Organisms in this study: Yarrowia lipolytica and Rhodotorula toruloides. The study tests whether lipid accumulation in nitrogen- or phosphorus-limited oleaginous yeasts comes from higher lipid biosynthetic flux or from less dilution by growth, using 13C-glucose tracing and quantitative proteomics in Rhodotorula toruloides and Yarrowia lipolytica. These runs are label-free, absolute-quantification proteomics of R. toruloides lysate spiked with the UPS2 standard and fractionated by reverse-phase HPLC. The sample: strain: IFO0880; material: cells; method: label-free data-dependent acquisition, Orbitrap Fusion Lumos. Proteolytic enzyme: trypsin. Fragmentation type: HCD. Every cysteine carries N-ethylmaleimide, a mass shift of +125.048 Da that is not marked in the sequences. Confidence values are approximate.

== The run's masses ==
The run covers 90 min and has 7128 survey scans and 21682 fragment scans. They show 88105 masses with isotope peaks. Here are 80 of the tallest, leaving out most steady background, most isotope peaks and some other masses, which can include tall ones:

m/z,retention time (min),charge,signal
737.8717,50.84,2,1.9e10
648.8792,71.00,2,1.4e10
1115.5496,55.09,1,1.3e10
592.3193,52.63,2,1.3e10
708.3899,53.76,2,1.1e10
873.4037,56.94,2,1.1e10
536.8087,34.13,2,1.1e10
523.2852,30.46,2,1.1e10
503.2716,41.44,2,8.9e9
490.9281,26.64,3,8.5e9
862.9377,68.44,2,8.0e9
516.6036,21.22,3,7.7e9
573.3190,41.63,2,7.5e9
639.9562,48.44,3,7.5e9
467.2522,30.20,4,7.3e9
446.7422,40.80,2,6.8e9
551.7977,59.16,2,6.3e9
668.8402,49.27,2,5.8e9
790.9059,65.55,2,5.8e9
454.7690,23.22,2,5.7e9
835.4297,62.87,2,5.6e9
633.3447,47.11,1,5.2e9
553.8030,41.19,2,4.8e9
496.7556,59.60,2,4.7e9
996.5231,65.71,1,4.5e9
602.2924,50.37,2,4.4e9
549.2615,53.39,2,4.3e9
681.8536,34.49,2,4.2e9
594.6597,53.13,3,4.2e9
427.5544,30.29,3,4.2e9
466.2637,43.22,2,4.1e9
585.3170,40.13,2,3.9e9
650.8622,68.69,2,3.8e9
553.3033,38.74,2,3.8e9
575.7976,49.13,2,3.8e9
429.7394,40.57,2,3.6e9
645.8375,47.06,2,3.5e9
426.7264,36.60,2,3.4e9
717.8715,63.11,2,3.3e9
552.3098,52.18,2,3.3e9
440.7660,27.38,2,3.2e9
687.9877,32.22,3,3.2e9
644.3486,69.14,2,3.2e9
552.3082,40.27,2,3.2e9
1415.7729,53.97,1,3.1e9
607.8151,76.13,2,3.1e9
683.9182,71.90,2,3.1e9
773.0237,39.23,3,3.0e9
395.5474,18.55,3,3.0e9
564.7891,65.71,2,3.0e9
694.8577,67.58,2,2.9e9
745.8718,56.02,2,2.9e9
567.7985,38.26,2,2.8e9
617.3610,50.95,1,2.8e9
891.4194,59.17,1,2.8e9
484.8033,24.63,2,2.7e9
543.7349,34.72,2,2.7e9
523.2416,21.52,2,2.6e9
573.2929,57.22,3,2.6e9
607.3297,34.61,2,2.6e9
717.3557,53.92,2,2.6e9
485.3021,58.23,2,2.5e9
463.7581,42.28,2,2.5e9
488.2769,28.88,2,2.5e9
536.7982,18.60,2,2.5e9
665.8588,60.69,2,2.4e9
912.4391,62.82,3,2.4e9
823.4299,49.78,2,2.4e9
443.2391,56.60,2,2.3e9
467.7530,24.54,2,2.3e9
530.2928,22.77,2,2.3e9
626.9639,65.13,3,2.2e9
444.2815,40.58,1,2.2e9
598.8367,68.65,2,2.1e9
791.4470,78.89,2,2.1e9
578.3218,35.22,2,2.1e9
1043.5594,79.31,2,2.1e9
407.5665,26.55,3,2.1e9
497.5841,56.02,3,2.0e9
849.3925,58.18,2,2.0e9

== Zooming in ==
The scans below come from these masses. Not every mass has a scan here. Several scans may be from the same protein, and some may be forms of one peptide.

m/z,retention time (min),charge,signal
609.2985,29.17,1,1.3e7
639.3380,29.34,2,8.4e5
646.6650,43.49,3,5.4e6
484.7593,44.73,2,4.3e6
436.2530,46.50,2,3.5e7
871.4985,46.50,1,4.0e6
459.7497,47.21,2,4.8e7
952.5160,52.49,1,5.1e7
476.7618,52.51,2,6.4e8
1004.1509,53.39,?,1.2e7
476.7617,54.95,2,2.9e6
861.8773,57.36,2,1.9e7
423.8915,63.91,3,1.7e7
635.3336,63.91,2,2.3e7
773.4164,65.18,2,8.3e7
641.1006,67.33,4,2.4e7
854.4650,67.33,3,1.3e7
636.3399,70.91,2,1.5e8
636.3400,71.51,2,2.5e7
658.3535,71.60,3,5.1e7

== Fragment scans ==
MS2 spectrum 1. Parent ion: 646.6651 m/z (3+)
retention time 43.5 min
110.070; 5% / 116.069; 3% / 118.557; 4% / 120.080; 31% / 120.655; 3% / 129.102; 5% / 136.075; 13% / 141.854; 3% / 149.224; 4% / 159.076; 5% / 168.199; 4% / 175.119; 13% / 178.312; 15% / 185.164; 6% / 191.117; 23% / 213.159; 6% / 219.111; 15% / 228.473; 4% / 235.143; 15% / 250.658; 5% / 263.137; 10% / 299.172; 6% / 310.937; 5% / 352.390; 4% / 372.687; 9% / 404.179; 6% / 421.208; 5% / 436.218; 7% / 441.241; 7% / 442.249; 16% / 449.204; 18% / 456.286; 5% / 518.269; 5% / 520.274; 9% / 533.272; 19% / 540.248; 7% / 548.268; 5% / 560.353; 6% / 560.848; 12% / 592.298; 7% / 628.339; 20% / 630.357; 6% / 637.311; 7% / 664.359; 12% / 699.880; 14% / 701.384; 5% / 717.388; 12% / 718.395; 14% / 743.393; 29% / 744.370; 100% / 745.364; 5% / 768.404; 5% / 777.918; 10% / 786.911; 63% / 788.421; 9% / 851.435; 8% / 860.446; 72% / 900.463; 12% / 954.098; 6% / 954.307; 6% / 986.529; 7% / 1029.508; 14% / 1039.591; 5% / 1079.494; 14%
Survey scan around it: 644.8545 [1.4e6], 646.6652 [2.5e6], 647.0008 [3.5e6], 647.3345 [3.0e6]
Candidates: {"AFFSSAGRQPTSASSPAIR": "confident, 99%"}
Labelled peaks: 860.446 is y17++, 786.911 is y16++, 120.080 is imm(F), 743.393 is y15++, 191.117 is a2, 219.111 is b2, 699.880 is y14++, 175.119 is y1, 664.359 is y13++, 777.918 is y16-H2O++, 788.421 is y8, 851.435 is y17-H2O++, 986.529 is y10, 540.248 is b5, 630.357 is y6, 159.076 is int SA, 701.384 is y7, 456.286 is y4

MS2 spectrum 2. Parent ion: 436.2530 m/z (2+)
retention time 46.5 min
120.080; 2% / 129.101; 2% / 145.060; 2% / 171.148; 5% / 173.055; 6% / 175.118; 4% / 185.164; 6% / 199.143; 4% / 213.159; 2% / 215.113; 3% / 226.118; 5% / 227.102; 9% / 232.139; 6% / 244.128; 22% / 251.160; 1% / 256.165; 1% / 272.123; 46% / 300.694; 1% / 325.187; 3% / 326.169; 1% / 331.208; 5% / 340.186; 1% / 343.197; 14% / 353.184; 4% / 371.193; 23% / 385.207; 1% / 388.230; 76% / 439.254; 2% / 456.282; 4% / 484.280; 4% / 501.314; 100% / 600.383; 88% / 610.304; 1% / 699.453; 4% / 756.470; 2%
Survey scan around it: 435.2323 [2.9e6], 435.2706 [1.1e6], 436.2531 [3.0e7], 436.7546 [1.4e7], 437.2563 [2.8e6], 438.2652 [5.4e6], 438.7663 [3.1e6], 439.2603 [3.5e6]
Candidates: {"DGVVIGVGR": "confident, 99%"}
Labelled peaks: 501.314 is y5, 600.383 is y6, 388.230 is y4, 272.123 is b3, 371.193 is b4, 244.128 is a3, 343.197 is a4, 173.055 is b2, 185.164 is int VI-CO, 232.139 is y2, 171.148 is int VV-CO, 331.208 is y3, 484.280 is b5, 353.184 is b4-H2O, 699.453 is y7, 175.118 is y1, 456.282 is a5, 199.143 is int VV, 215.113 is y2-NH3, 145.060 is a2, 756.470 is y8, 213.159 is int VI, 300.694 is y6++, 251.160 is y5++, 256.165 is int GVV

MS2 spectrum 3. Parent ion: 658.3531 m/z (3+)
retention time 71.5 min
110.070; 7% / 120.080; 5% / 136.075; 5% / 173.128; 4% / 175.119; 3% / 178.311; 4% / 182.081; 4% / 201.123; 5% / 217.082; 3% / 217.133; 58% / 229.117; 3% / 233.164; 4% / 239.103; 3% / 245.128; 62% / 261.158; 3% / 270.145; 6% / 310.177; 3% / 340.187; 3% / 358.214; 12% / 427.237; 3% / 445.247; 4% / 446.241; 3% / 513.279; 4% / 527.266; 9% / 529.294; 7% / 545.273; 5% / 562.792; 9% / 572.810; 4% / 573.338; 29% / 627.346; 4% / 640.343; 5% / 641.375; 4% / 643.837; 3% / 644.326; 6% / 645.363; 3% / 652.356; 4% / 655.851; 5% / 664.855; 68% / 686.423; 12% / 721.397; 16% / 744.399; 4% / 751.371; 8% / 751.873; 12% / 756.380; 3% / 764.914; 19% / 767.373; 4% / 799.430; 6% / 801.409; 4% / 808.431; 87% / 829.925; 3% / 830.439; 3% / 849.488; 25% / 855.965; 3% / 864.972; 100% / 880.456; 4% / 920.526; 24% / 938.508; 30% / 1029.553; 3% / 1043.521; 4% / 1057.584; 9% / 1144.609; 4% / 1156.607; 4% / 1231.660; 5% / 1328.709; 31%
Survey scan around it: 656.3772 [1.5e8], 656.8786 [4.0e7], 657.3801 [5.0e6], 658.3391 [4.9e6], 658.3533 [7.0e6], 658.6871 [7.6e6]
Candidates: {"PFISSLPSSHAYLPSLTR": "confident, 99%"}
Labelled peaks: 864.972 is y16++, 808.431 is y15++, 664.855 is y12++, 245.128 is b2, 217.133 is a2, 1328.709 is y12, 938.508 is y17++, 573.338 is y5, 849.488 is y7, 920.526 is y8, 764.914 is y14++, 721.397 is y13++, 686.423 is y6, 358.214 is b3, 562.792 is b11++, 1057.584 is y9, 529.294 is y9++, 110.070 is imm(H), 799.430 is y15-H2O++, 644.326 is b12++, 201.123 is int IS, 1231.660 is y11, 120.080 is imm(F), 136.075 is imm(Y), 655.851 is y12-H2O++, 652.356 is p-H2O+++, 572.810 is y10++, 445.247 is b4, 173.128 is int IS-CO, 1144.609 is y10, 645.363 is b6, 175.119 is y1, 427.237 is b4-H2O, 855.965 is y16-H2O++

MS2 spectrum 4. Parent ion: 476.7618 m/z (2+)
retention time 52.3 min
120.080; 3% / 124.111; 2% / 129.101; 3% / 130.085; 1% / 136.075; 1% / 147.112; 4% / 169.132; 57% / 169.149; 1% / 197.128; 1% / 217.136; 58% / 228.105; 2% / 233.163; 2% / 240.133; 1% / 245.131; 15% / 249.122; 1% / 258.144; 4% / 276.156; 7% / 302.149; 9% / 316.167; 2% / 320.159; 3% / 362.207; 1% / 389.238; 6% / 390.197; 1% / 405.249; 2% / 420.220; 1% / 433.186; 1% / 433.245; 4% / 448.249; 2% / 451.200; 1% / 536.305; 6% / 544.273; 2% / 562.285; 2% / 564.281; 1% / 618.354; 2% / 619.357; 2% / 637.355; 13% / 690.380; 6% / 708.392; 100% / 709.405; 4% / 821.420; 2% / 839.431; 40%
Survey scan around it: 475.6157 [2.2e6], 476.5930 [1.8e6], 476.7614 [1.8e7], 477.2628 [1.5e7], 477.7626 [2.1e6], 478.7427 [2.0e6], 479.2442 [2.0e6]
Candidates: {"LMATFIEK": "confident, 99%"}
Labelled peaks: 708.392 is y6, 217.136 is a2, 839.431 is y7, 245.131 is b2, 637.355 is y5, 302.149 is int ATF-H2O, 276.156 is y2, 536.305 is y4, 389.238 is y3, 690.380 is y6-H2O, 258.144 is y2-H2O, 433.245 is int ATFI, 147.112 is y1, 120.080 is imm(F), 320.159 is int ATF, 129.101 is y1-H2O, 821.420 is y7-H2O, 316.167 is b3, 420.220 is y7++, 564.281 is b5, 130.085 is y1-NH3, 451.200 is int MATF, 362.207 is int TFI, 249.122 is int TF

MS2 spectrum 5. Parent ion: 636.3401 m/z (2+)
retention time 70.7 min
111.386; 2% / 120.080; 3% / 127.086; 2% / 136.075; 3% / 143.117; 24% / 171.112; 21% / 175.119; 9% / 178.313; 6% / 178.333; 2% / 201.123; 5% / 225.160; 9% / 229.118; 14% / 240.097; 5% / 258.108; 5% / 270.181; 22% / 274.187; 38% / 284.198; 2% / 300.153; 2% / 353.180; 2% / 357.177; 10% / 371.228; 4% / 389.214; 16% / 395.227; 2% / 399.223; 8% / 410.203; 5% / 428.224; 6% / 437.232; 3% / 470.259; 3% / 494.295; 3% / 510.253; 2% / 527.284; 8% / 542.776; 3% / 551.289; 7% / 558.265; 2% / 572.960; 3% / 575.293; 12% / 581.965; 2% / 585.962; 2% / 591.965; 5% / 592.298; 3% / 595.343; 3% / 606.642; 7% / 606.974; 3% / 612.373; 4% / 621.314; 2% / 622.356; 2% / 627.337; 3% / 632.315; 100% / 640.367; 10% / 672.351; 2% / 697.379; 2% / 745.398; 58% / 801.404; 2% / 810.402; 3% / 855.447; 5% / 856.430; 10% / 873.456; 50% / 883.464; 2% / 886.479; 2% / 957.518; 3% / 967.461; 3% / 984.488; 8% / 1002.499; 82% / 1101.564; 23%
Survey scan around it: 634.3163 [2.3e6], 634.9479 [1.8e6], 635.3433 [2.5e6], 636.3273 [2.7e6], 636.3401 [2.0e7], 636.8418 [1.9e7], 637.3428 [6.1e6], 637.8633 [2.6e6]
Candidates: {"GLVEQLGWDVR": "confident, 99%"}
Labelled peaks: 632.315 is y5, 1002.499 is y8, 745.398 is y6, 873.456 is y7, 274.187 is y2, 143.117 is a2, 1101.564 is y9, 270.181 is b3, 171.112 is b2, 389.214 is y3, 229.118 is int VE, 575.293 is y4, 640.367 is b6, 357.177 is int VEQ, 856.430 is y7-NH3, 175.119 is y1, 984.488 is y8-H2O, 527.284 is b5, 399.223 is b4, 551.289 is y9++, 428.224 is y7-H2O++, 201.123 is int VE-CO, 258.108 is int EQ, 240.097 is int EQ-H2O, 855.447 is y7-H2O, 612.373 is a6, 371.228 is a4, 542.776 is y9-NH3++, 627.337 is p-H2O++, 437.232 is y7++, 470.259 is int LVEQ, 510.253 is b5-NH3, 883.464 is b8, 622.356 is b6-H2O, 558.265 is y4-NH3

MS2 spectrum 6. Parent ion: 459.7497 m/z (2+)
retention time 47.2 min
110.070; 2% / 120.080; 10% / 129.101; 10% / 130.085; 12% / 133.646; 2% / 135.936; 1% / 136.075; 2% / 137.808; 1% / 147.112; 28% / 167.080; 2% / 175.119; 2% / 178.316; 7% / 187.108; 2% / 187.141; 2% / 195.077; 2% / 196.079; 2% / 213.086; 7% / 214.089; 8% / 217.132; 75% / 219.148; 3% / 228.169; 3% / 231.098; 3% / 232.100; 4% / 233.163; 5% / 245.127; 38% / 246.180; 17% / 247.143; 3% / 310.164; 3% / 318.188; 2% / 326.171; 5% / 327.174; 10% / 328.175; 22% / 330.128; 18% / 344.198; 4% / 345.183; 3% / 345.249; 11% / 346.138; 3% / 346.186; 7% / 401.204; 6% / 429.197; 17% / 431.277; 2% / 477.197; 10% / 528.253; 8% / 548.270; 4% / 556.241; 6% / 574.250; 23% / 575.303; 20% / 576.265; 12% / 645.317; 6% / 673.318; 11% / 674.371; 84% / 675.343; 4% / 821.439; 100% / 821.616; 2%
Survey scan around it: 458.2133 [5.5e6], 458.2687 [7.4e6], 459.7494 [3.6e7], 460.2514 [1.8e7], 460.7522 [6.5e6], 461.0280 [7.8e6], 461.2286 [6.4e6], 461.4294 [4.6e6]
Candidates: not identified

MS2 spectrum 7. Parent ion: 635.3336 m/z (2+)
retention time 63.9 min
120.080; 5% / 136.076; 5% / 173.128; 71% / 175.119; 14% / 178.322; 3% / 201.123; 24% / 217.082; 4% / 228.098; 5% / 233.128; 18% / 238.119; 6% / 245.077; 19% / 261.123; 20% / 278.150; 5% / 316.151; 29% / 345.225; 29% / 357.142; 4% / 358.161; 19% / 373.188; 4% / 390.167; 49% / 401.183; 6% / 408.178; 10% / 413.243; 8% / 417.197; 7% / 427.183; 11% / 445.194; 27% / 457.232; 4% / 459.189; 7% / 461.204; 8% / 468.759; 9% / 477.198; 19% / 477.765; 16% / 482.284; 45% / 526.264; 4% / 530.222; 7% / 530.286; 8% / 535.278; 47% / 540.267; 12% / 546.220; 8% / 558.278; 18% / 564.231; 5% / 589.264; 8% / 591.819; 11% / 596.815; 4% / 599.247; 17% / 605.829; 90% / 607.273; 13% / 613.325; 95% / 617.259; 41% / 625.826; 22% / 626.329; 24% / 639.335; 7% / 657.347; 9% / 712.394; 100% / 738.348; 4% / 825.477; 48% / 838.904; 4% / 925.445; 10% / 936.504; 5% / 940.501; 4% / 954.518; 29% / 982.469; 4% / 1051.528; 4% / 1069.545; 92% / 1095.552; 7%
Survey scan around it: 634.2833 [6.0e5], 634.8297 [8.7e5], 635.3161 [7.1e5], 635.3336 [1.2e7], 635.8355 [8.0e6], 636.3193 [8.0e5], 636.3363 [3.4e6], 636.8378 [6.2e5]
Candidates: {"SLDELVMHGLR": "confident, 99%"}
Labelled peaks: 712.394 is y6, 613.325 is y5, 1069.545 is y9, 173.128 is a2, 825.477 is y7, 535.278 is y9++, 482.284 is y4, 954.518 is y8, 316.151 is b3, 345.225 is y3, 445.194 is b4, 626.329 is p-H2O++, 201.123 is b2, 358.161 is int LDE, 245.077 is int DE, 558.278 is b5, 477.765 is y8++, 175.119 is y1, 540.267 is b5-H2O, 427.183 is b4-H2O, 591.819 is y10++, 925.445 is b8, 657.347 is b6, 468.759 is y8-H2O++, 413.243 is y7++, 530.286 is a5, 1095.552 is b10, 639.335 is b6-H2O, 417.197 is a4, 936.504 is y8-H2O, 982.469 is b9, 1051.528 is y9-H2O, 457.232 is int DELV, 217.082 is int DE-CO

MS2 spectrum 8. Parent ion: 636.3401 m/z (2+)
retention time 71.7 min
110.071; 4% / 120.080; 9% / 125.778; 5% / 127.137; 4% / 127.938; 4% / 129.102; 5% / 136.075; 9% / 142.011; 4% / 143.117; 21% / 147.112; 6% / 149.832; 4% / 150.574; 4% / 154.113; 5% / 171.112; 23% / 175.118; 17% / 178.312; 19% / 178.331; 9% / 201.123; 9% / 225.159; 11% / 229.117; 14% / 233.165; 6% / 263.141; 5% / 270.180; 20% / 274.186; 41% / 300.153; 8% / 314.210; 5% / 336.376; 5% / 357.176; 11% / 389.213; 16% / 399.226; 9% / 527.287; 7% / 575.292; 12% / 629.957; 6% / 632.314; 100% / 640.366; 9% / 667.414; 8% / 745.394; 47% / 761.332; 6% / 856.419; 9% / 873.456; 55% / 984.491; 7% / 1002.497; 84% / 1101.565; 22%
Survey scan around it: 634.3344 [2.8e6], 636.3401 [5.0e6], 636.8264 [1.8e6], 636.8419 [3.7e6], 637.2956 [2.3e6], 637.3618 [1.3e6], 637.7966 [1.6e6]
Same precursor as scan 5. The peaks in common include that scan's y2, y3, y4, y5, y6, y7, y8 and y9.
Candidates: {"GLVEQLGWDVR": "confident, 99%"}
Labelled peaks: 632.314 is y5, 1002.497 is y8, 873.456 is y7, 745.394 is y6, 274.186 is y2, 171.112 is b2, 1101.565 is y9, 143.117 is a2, 270.180 is b3, 175.118 is y1, 389.213 is y3, 229.117 is int VE, 575.292 is y4, 357.176 is int VEQ, 640.366 is b6, 399.226 is b4, 201.123 is int VE-CO, 984.491 is y8-H2O

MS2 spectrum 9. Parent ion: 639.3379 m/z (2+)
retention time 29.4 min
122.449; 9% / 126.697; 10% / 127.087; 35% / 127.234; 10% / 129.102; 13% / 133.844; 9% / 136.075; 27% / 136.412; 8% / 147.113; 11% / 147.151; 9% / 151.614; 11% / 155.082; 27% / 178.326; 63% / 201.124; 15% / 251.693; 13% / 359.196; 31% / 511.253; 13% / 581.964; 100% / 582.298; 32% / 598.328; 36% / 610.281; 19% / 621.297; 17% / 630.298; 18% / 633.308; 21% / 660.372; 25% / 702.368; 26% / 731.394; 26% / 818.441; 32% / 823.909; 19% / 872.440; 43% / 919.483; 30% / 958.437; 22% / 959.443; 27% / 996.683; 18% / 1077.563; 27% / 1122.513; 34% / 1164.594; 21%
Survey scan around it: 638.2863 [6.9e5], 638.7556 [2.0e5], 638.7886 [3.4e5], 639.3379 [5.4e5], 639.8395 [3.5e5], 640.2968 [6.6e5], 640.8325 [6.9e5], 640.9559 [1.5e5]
Candidates: {"ISSATSASTISPR": "confident, 99%"}
Labelled peaks: 818.441 is y8, 359.196 is b4, 919.483 is b10, 1077.563 is y11, 660.372 is y6, 1164.594 is y12, 201.124 is b2

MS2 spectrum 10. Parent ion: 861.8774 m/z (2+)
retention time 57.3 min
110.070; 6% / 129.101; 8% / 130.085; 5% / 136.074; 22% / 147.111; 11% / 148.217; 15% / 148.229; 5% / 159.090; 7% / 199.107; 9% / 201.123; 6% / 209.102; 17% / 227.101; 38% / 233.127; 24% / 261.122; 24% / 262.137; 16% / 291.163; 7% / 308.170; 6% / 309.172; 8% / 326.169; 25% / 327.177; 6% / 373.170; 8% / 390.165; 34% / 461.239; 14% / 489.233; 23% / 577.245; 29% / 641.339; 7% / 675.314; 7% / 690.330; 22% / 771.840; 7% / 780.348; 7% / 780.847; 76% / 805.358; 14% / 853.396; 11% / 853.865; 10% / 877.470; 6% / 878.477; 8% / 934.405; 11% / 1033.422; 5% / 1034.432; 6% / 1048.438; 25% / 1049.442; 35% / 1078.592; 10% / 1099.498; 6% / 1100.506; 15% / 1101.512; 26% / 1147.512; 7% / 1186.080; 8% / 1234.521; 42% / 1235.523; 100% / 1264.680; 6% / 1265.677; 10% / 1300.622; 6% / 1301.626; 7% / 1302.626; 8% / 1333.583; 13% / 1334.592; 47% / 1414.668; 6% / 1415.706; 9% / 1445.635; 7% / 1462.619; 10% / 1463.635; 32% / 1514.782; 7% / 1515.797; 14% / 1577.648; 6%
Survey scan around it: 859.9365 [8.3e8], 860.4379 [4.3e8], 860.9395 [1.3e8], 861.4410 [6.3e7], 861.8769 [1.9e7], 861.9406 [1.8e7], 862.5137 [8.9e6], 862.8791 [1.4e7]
Candidates: {"YPEVWNEDIGEEDK": "confident, 99%"}
Labelled peaks: 1234.521 is y10, 390.165 is b3, 577.245 is y5, 1048.438 is y9, 326.169 is int PEV, 261.122 is b2, 233.127 is a2, 489.233 is b4, 690.330 is y6, 136.074 is imm(Y), 262.137 is y2, 805.358 is y7, 461.239 is a4, 1333.583 is y11, 934.405 is y8, 147.111 is y1, 1462.619 is y12, 129.101 is y1-H2O, 373.170 is y3-H2O, 675.314 is b5, 780.348 is y13++, 159.090 is imm(W), 771.840 is y13-NH3++, 1034.432 is b8 isotope, 1033.422 is b8, 130.085 is y1-NH3

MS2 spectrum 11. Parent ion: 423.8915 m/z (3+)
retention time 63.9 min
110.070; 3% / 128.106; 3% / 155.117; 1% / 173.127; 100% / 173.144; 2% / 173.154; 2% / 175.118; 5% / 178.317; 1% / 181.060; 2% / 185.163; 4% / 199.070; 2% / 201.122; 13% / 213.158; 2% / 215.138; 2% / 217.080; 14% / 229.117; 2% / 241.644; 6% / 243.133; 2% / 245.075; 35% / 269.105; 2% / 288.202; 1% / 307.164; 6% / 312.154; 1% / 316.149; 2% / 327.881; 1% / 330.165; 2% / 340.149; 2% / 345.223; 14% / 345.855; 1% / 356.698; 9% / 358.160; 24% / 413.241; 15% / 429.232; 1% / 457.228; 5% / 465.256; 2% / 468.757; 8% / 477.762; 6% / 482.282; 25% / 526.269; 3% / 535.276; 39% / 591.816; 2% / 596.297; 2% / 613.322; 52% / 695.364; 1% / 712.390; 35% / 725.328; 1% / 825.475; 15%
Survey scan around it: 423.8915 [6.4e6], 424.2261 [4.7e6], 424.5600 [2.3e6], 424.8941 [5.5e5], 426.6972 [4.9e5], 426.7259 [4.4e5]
Same neutral mass as scan 7, in a different charge state and at about the same time. Shared peaks include scan 7's y4, y5, y6, y7, y7++, y8++, y9++ and y10++.
Candidates: {"SLDELVMHGLR": "confident, 99%"}
Labelled peaks: 173.127 is a2, 613.322 is y5, 535.276 is y9++, 245.075 is int DE, 712.390 is y6, 482.282 is y4, 358.160 is int LDE, 825.475 is y7, 413.241 is y7++, 345.223 is y3, 217.080 is int DE-CO, 201.122 is b2, 356.698 is y6++, 468.757 is y8-H2O++, 307.164 is y5++, 477.762 is y8++, 241.644 is y4++, 457.228 is int DELV, 175.118 is y1, 185.163 is int LV-CO, 110.070 is imm(H), 526.269 is y9-H2O++, 215.138 is int EL-CO, 243.133 is int EL, 229.117 is int LD, 269.105 is int MH, 591.816 is y10++, 213.158 is int LV, 316.149 is b3, 340.149 is int LDE-H2O, 596.297 is y5-NH3, 465.256 is y4-NH3, 288.202 is y2, 695.364 is y6-NH3

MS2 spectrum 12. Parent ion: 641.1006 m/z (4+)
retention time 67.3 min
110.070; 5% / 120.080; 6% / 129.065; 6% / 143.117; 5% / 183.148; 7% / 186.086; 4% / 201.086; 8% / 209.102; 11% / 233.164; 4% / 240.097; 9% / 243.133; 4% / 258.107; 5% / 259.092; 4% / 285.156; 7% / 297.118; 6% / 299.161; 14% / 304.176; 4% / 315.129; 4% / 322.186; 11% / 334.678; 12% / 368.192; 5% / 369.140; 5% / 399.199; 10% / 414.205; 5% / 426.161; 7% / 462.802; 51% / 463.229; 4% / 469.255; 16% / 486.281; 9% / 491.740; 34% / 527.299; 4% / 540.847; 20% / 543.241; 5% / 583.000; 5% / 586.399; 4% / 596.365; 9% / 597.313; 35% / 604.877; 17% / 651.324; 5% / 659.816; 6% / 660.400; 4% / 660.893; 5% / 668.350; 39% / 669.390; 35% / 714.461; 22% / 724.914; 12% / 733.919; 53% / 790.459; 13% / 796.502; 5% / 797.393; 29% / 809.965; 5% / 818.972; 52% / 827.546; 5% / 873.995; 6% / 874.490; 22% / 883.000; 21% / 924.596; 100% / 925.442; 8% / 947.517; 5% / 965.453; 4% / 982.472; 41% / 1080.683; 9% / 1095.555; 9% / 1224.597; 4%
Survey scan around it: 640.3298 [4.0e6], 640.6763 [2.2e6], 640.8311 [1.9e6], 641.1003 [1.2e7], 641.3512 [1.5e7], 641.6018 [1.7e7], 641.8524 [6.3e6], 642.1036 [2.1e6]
Candidates: {"HAIFQAEQGLEEQGVPIGAALVRK": "confident, 99%"}
Labelled peaks: 924.596 is y9, 733.919 is y14++, 818.972 is y16++, 462.802 is y9++, 982.472 is b9, 668.350 is b6, 597.313 is b5, 491.740 is b9++, 797.393 is b7, 714.461 is y7, 874.490 is y17-NH3++, 883.000 is y17++, 540.847 is y11++, 604.877 is y12++, 469.255 is b4, 299.161 is b5++, 790.459 is y15++, 334.678 is b6++, 724.914 is y14-H2O++, 322.186 is b3, 209.102 is b2, 399.199 is b7++, 1080.683 is y11, 240.097 is int EQ-H2O, 1095.555 is b10, 596.365 is y12-NH3++, 201.086 is int AE, 925.442 is b8, 285.156 is int QGV, 297.118 is int EQG-H2O, 129.065 is int GA, 873.995 is y17-H2O++, 120.080 is imm(F), 258.107 is int EQ, 651.324 is b6-NH3, 827.546 is y8, 947.517 is y18++, 809.965 is y16-H2O++, 110.070 is imm(H), 965.453 is b9-NH3, 586.399 is y5, 186.086 is int QG, 315.129 is int EQG, 304.176 is b3-H2O, 1224.597 is b11, 463.229 is b8++, 243.133 is int LE, 259.092 is int EE

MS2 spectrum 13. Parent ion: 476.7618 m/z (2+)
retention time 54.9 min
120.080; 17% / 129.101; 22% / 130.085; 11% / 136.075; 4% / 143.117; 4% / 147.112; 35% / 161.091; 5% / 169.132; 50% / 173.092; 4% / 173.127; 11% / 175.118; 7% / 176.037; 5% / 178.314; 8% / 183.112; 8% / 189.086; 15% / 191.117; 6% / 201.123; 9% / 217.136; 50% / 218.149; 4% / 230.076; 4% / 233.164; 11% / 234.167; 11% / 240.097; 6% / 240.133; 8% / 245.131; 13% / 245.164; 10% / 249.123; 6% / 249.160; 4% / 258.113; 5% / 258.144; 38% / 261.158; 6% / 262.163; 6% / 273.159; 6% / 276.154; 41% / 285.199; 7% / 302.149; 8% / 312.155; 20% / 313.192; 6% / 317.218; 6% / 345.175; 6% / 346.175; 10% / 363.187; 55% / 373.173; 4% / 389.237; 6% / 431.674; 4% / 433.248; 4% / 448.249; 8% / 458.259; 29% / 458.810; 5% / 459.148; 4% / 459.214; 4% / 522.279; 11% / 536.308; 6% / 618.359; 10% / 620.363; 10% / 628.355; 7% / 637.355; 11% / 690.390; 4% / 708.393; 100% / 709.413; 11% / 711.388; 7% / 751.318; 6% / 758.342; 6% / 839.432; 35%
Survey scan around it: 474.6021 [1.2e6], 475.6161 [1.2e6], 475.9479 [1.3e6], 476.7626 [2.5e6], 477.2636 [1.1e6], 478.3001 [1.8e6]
The same precursor as scan 4, but 3 min later. The peaks in common include scan 4's b2, y1, y2, y3, y4, y5, y6 and y7.
Candidates: {"LMATFIEK": "confident, 99%"}
Labelled peaks: 708.393 is y6, 217.136 is a2, 276.154 is y2, 258.144 is y2-H2O, 147.112 is y1, 839.432 is y7, 129.101 is y1-H2O, 120.080 is imm(F), 245.131 is b2, 637.355 is y5, 130.085 is y1-NH3, 233.164 is int FI-CO, 389.237 is y3, 536.308 is y4, 249.123 is int TF, 261.158 is int FI, 173.092 is int AT

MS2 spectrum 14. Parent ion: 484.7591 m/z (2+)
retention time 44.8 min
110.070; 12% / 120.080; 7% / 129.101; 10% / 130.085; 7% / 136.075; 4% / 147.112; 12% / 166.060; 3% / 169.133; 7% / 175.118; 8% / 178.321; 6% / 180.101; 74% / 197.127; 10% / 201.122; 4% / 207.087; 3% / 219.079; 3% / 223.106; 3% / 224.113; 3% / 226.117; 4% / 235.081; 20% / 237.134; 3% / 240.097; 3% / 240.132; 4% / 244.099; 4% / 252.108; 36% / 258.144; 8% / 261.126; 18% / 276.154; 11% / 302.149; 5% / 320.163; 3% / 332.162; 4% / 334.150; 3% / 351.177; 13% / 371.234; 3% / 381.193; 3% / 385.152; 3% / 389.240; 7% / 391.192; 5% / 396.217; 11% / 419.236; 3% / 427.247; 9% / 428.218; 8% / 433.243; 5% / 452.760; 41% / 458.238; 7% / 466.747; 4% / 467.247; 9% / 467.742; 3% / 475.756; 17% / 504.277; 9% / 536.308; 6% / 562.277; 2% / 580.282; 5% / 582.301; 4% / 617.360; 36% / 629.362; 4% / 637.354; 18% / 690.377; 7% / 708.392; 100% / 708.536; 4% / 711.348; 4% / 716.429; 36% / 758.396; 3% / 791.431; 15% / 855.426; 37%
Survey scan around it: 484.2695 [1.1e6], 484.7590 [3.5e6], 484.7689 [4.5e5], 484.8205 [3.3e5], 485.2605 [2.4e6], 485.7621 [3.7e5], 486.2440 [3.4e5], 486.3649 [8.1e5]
Relative to scan 4, the neutral mass is about 15.99 Da heavier. The peaks in common include that scan's y1, y2, y3, y4, y5 and y6. Shifted by that mass, divided by the ion's charge: that scan's b2 to 261.126, b3 to 332.162, b5 to 580.282, y7 to 855.426, y7++ to 428.218.
Candidates: {"LM(+15.99)ATFIEK": "confident, 99%"}
Labelled peaks: 708.392 is y6, 452.760 is p-CH4SO++, 855.426 is y7, 637.354 is y5, 261.126 is b2, 475.756 is p-H2O++, 791.431 is y7-CH4SO, 147.112 is y1, 396.217 is y7-CH4SO++, 276.154 is y2, 197.127 is b2-CH4SO, 129.101 is y1-H2O, 258.144 is y2-H2O, 428.218 is y7++, 120.080 is imm(F), 130.085 is y1-NH3, 389.240 is y3, 690.377 is y6-H2O, 536.308 is y4, 433.243 is int ATFI, 580.282 is b5, 332.162 is b3, 629.362 is b6-CH4SO, 371.234 is y3-H2O, 562.277 is b5-H2O

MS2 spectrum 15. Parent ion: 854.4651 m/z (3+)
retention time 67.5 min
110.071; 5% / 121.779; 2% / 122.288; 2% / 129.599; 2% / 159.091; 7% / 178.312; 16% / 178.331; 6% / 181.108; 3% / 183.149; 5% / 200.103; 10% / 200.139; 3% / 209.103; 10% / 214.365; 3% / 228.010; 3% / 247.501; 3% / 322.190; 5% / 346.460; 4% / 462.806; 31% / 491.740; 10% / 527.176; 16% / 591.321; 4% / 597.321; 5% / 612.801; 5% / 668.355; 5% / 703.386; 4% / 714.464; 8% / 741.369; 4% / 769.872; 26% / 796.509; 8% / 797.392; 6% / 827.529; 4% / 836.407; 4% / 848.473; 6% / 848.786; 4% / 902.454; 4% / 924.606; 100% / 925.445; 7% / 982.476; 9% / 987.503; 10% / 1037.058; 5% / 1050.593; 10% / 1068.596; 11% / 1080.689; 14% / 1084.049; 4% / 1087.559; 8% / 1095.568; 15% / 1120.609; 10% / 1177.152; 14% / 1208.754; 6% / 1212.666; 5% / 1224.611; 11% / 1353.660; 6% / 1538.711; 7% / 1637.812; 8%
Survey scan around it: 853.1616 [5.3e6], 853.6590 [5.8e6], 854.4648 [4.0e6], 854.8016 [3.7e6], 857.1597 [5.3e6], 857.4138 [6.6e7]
Same neutral mass as scan 12, in a different charge state and at about the same time. Shared peaks include scan 12's b9, b9++, b10, b11, y7, y9, y9++ and y11.
Candidates: {"HAIFQAEQGLEEQGVPIGAALVRK": "confident, 99%"}
Labelled peaks: 924.606 is y9, 462.806 is y9++, 769.872 is b14++, 1095.568 is b10, 1080.689 is y11, 1177.152 is y22++, 1224.611 is b11, 209.103 is b2, 491.740 is b9++, 200.103 is int QA, 1120.609 is y21++, 982.476 is b9, 714.464 is y7, 1637.812 is b15, 925.445 is b8, 1538.711 is b14, 797.392 is b7, 1353.660 is b12, 848.473 is p-H2O+++, 1208.754 is y12, 597.321 is b5, 612.801 is b11++, 322.190 is b3, 110.071 is imm(H), 1212.666 is y23++, 668.355 is b6, 848.786 is p-NH3+++, 741.369 is b13++, 181.108 is a2

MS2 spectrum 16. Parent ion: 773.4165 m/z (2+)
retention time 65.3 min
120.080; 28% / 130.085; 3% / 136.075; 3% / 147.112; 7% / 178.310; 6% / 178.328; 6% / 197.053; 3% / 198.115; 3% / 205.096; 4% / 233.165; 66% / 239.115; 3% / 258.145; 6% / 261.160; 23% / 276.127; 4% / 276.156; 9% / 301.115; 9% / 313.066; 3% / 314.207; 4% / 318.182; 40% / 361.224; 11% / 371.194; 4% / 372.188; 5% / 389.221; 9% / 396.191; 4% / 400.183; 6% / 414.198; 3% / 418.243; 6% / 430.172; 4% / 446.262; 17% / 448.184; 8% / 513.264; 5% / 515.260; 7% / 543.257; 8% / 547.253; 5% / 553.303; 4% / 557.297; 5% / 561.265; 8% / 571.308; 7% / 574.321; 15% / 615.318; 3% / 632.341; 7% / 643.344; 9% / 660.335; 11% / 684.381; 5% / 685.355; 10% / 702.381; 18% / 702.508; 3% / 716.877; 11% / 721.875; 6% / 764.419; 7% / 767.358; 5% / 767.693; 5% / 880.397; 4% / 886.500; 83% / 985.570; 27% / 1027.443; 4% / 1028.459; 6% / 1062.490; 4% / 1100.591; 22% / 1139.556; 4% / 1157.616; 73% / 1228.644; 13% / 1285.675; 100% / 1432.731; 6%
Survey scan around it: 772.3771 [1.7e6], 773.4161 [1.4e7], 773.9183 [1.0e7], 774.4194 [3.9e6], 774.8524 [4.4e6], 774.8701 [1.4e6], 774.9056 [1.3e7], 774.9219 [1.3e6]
Candidates: {"LFGAGDVLAQQGIEK": "confident, 99%"}
Labelled peaks: 1285.675 is y13, 886.500 is y8, 233.165 is a2, 318.182 is b3, 120.080 is imm(F), 985.570 is y9, 261.160 is b2, 702.381 is y6, 446.262 is y4, 574.321 is y5, 1228.644 is y12, 660.335 is b7, 716.877 is y14++, 361.224 is a4, 685.355 is y6-NH3, 643.344 is y13++, 301.115 is int GAGD, 389.221 is b4, 276.156 is y2, 543.257 is b6-H2O, 561.265 is b6, 632.341 is a7, 147.112 is y1, 764.419 is p-H2O++, 258.145 is y2-H2O, 1432.731 is y14, 557.297 is y5-NH3, 205.096 is int FG, 130.085 is y1-NH3

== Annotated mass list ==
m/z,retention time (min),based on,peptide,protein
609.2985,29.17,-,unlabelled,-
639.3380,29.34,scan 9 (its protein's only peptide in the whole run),ISSATSASTISPR,BY PROTMAP: gi|342320357|gb|EGU12298.1| Proteophosphoglycan 5 [Rhodotorula glutinis ATCC 204091] (A0A0K3CPJ8) (rests on one peptide)
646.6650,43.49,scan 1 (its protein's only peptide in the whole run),AFFSSAGRQPTSASSPAIR,Proteophosphoglycan ppg4 (A0A0K3CRV9) (rests on one peptide)
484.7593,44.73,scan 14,LM(+15.99)ATFIEK,Cytosine deaminase (A0A0K3CFL8)
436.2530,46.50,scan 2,DGVVIGVGR,Cytosine deaminase (A0A0K3CFL8)
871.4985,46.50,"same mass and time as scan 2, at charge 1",DGVVIGVGR,Cytosine deaminase (A0A0K3CFL8)
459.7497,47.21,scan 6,unlabelled,-
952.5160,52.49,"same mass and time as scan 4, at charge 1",LMATFIEK,Cytosine deaminase (A0A0K3CFL8)
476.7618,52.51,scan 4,LMATFIEK,Cytosine deaminase (A0A0K3CFL8)
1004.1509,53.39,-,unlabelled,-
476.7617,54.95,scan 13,LMATFIEK,Cytosine deaminase (A0A0K3CFL8)
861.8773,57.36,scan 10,YPEVWNEDIGEEDK,Cytosine deaminase (A0A0K3CFL8)
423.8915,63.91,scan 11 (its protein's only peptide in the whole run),SLDELVMHGLR,BY PROTMAP: gi|472586140|gb|EMS23668.1| 20S proteasome subunit alpha 6 [Rhodosporidium toruloides NP11] gi|647397774|emb|CDR41021.1| RHTO0S05e10924g1_1 [Rhodosporidium toruloides] (A0A0K3CNP1) (rests on one peptide)
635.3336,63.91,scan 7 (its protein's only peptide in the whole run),SLDELVMHGLR,BY PROTMAP: gi|472586140|gb|EMS23668.1| 20S proteasome subunit alpha 6 [Rhodosporidium toruloides NP11] gi|647397774|emb|CDR41021.1| RHTO0S05e10924g1_1 [Rhodosporidium toruloides] (A0A0K3CNP1) (rests on one peptide)
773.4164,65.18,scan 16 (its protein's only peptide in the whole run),LFGAGDVLAQQGIEK,RHTO0S10e00276g1_1 (A0A061BCU2) (rests on one peptide)
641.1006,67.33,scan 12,HAIFQAEQGLEEQGVPIGAALVRK,Cytosine deaminase (A0A0K3CFL8)
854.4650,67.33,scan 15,HAIFQAEQGLEEQGVPIGAALVRK,Cytosine deaminase (A0A0K3CFL8)
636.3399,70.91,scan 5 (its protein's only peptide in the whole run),GLVEQLGWDVR,BY PROTMAP: gi|647396625|emb|CDR39064.1| RHTO0S04e00474g1_1 [Rhodosporidium toruloides] (A0A0K3CHD3) (rests on one peptide)
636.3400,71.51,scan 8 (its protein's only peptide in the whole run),GLVEQLGWDVR,BY PROTMAP: gi|647396625|emb|CDR39064.1| RHTO0S04e00474g1_1 [Rhodosporidium toruloides] (A0A0K3CHD3) (rests on one peptide)
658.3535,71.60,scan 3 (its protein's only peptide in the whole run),PFISSLPSSHAYLPSLTR,Homoserine o-acetyltransferase (A0A511KGP5) (rests on one peptide)

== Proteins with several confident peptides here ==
- Scans 2, 4, 10, 12, 13, 14 and 15: 4 peptides of Cytosine deaminase (FGENESH: predicted gene_6.73, A0A0K3CFL8). These scans cover residues 26-58 and 144-165 of its 165 residues.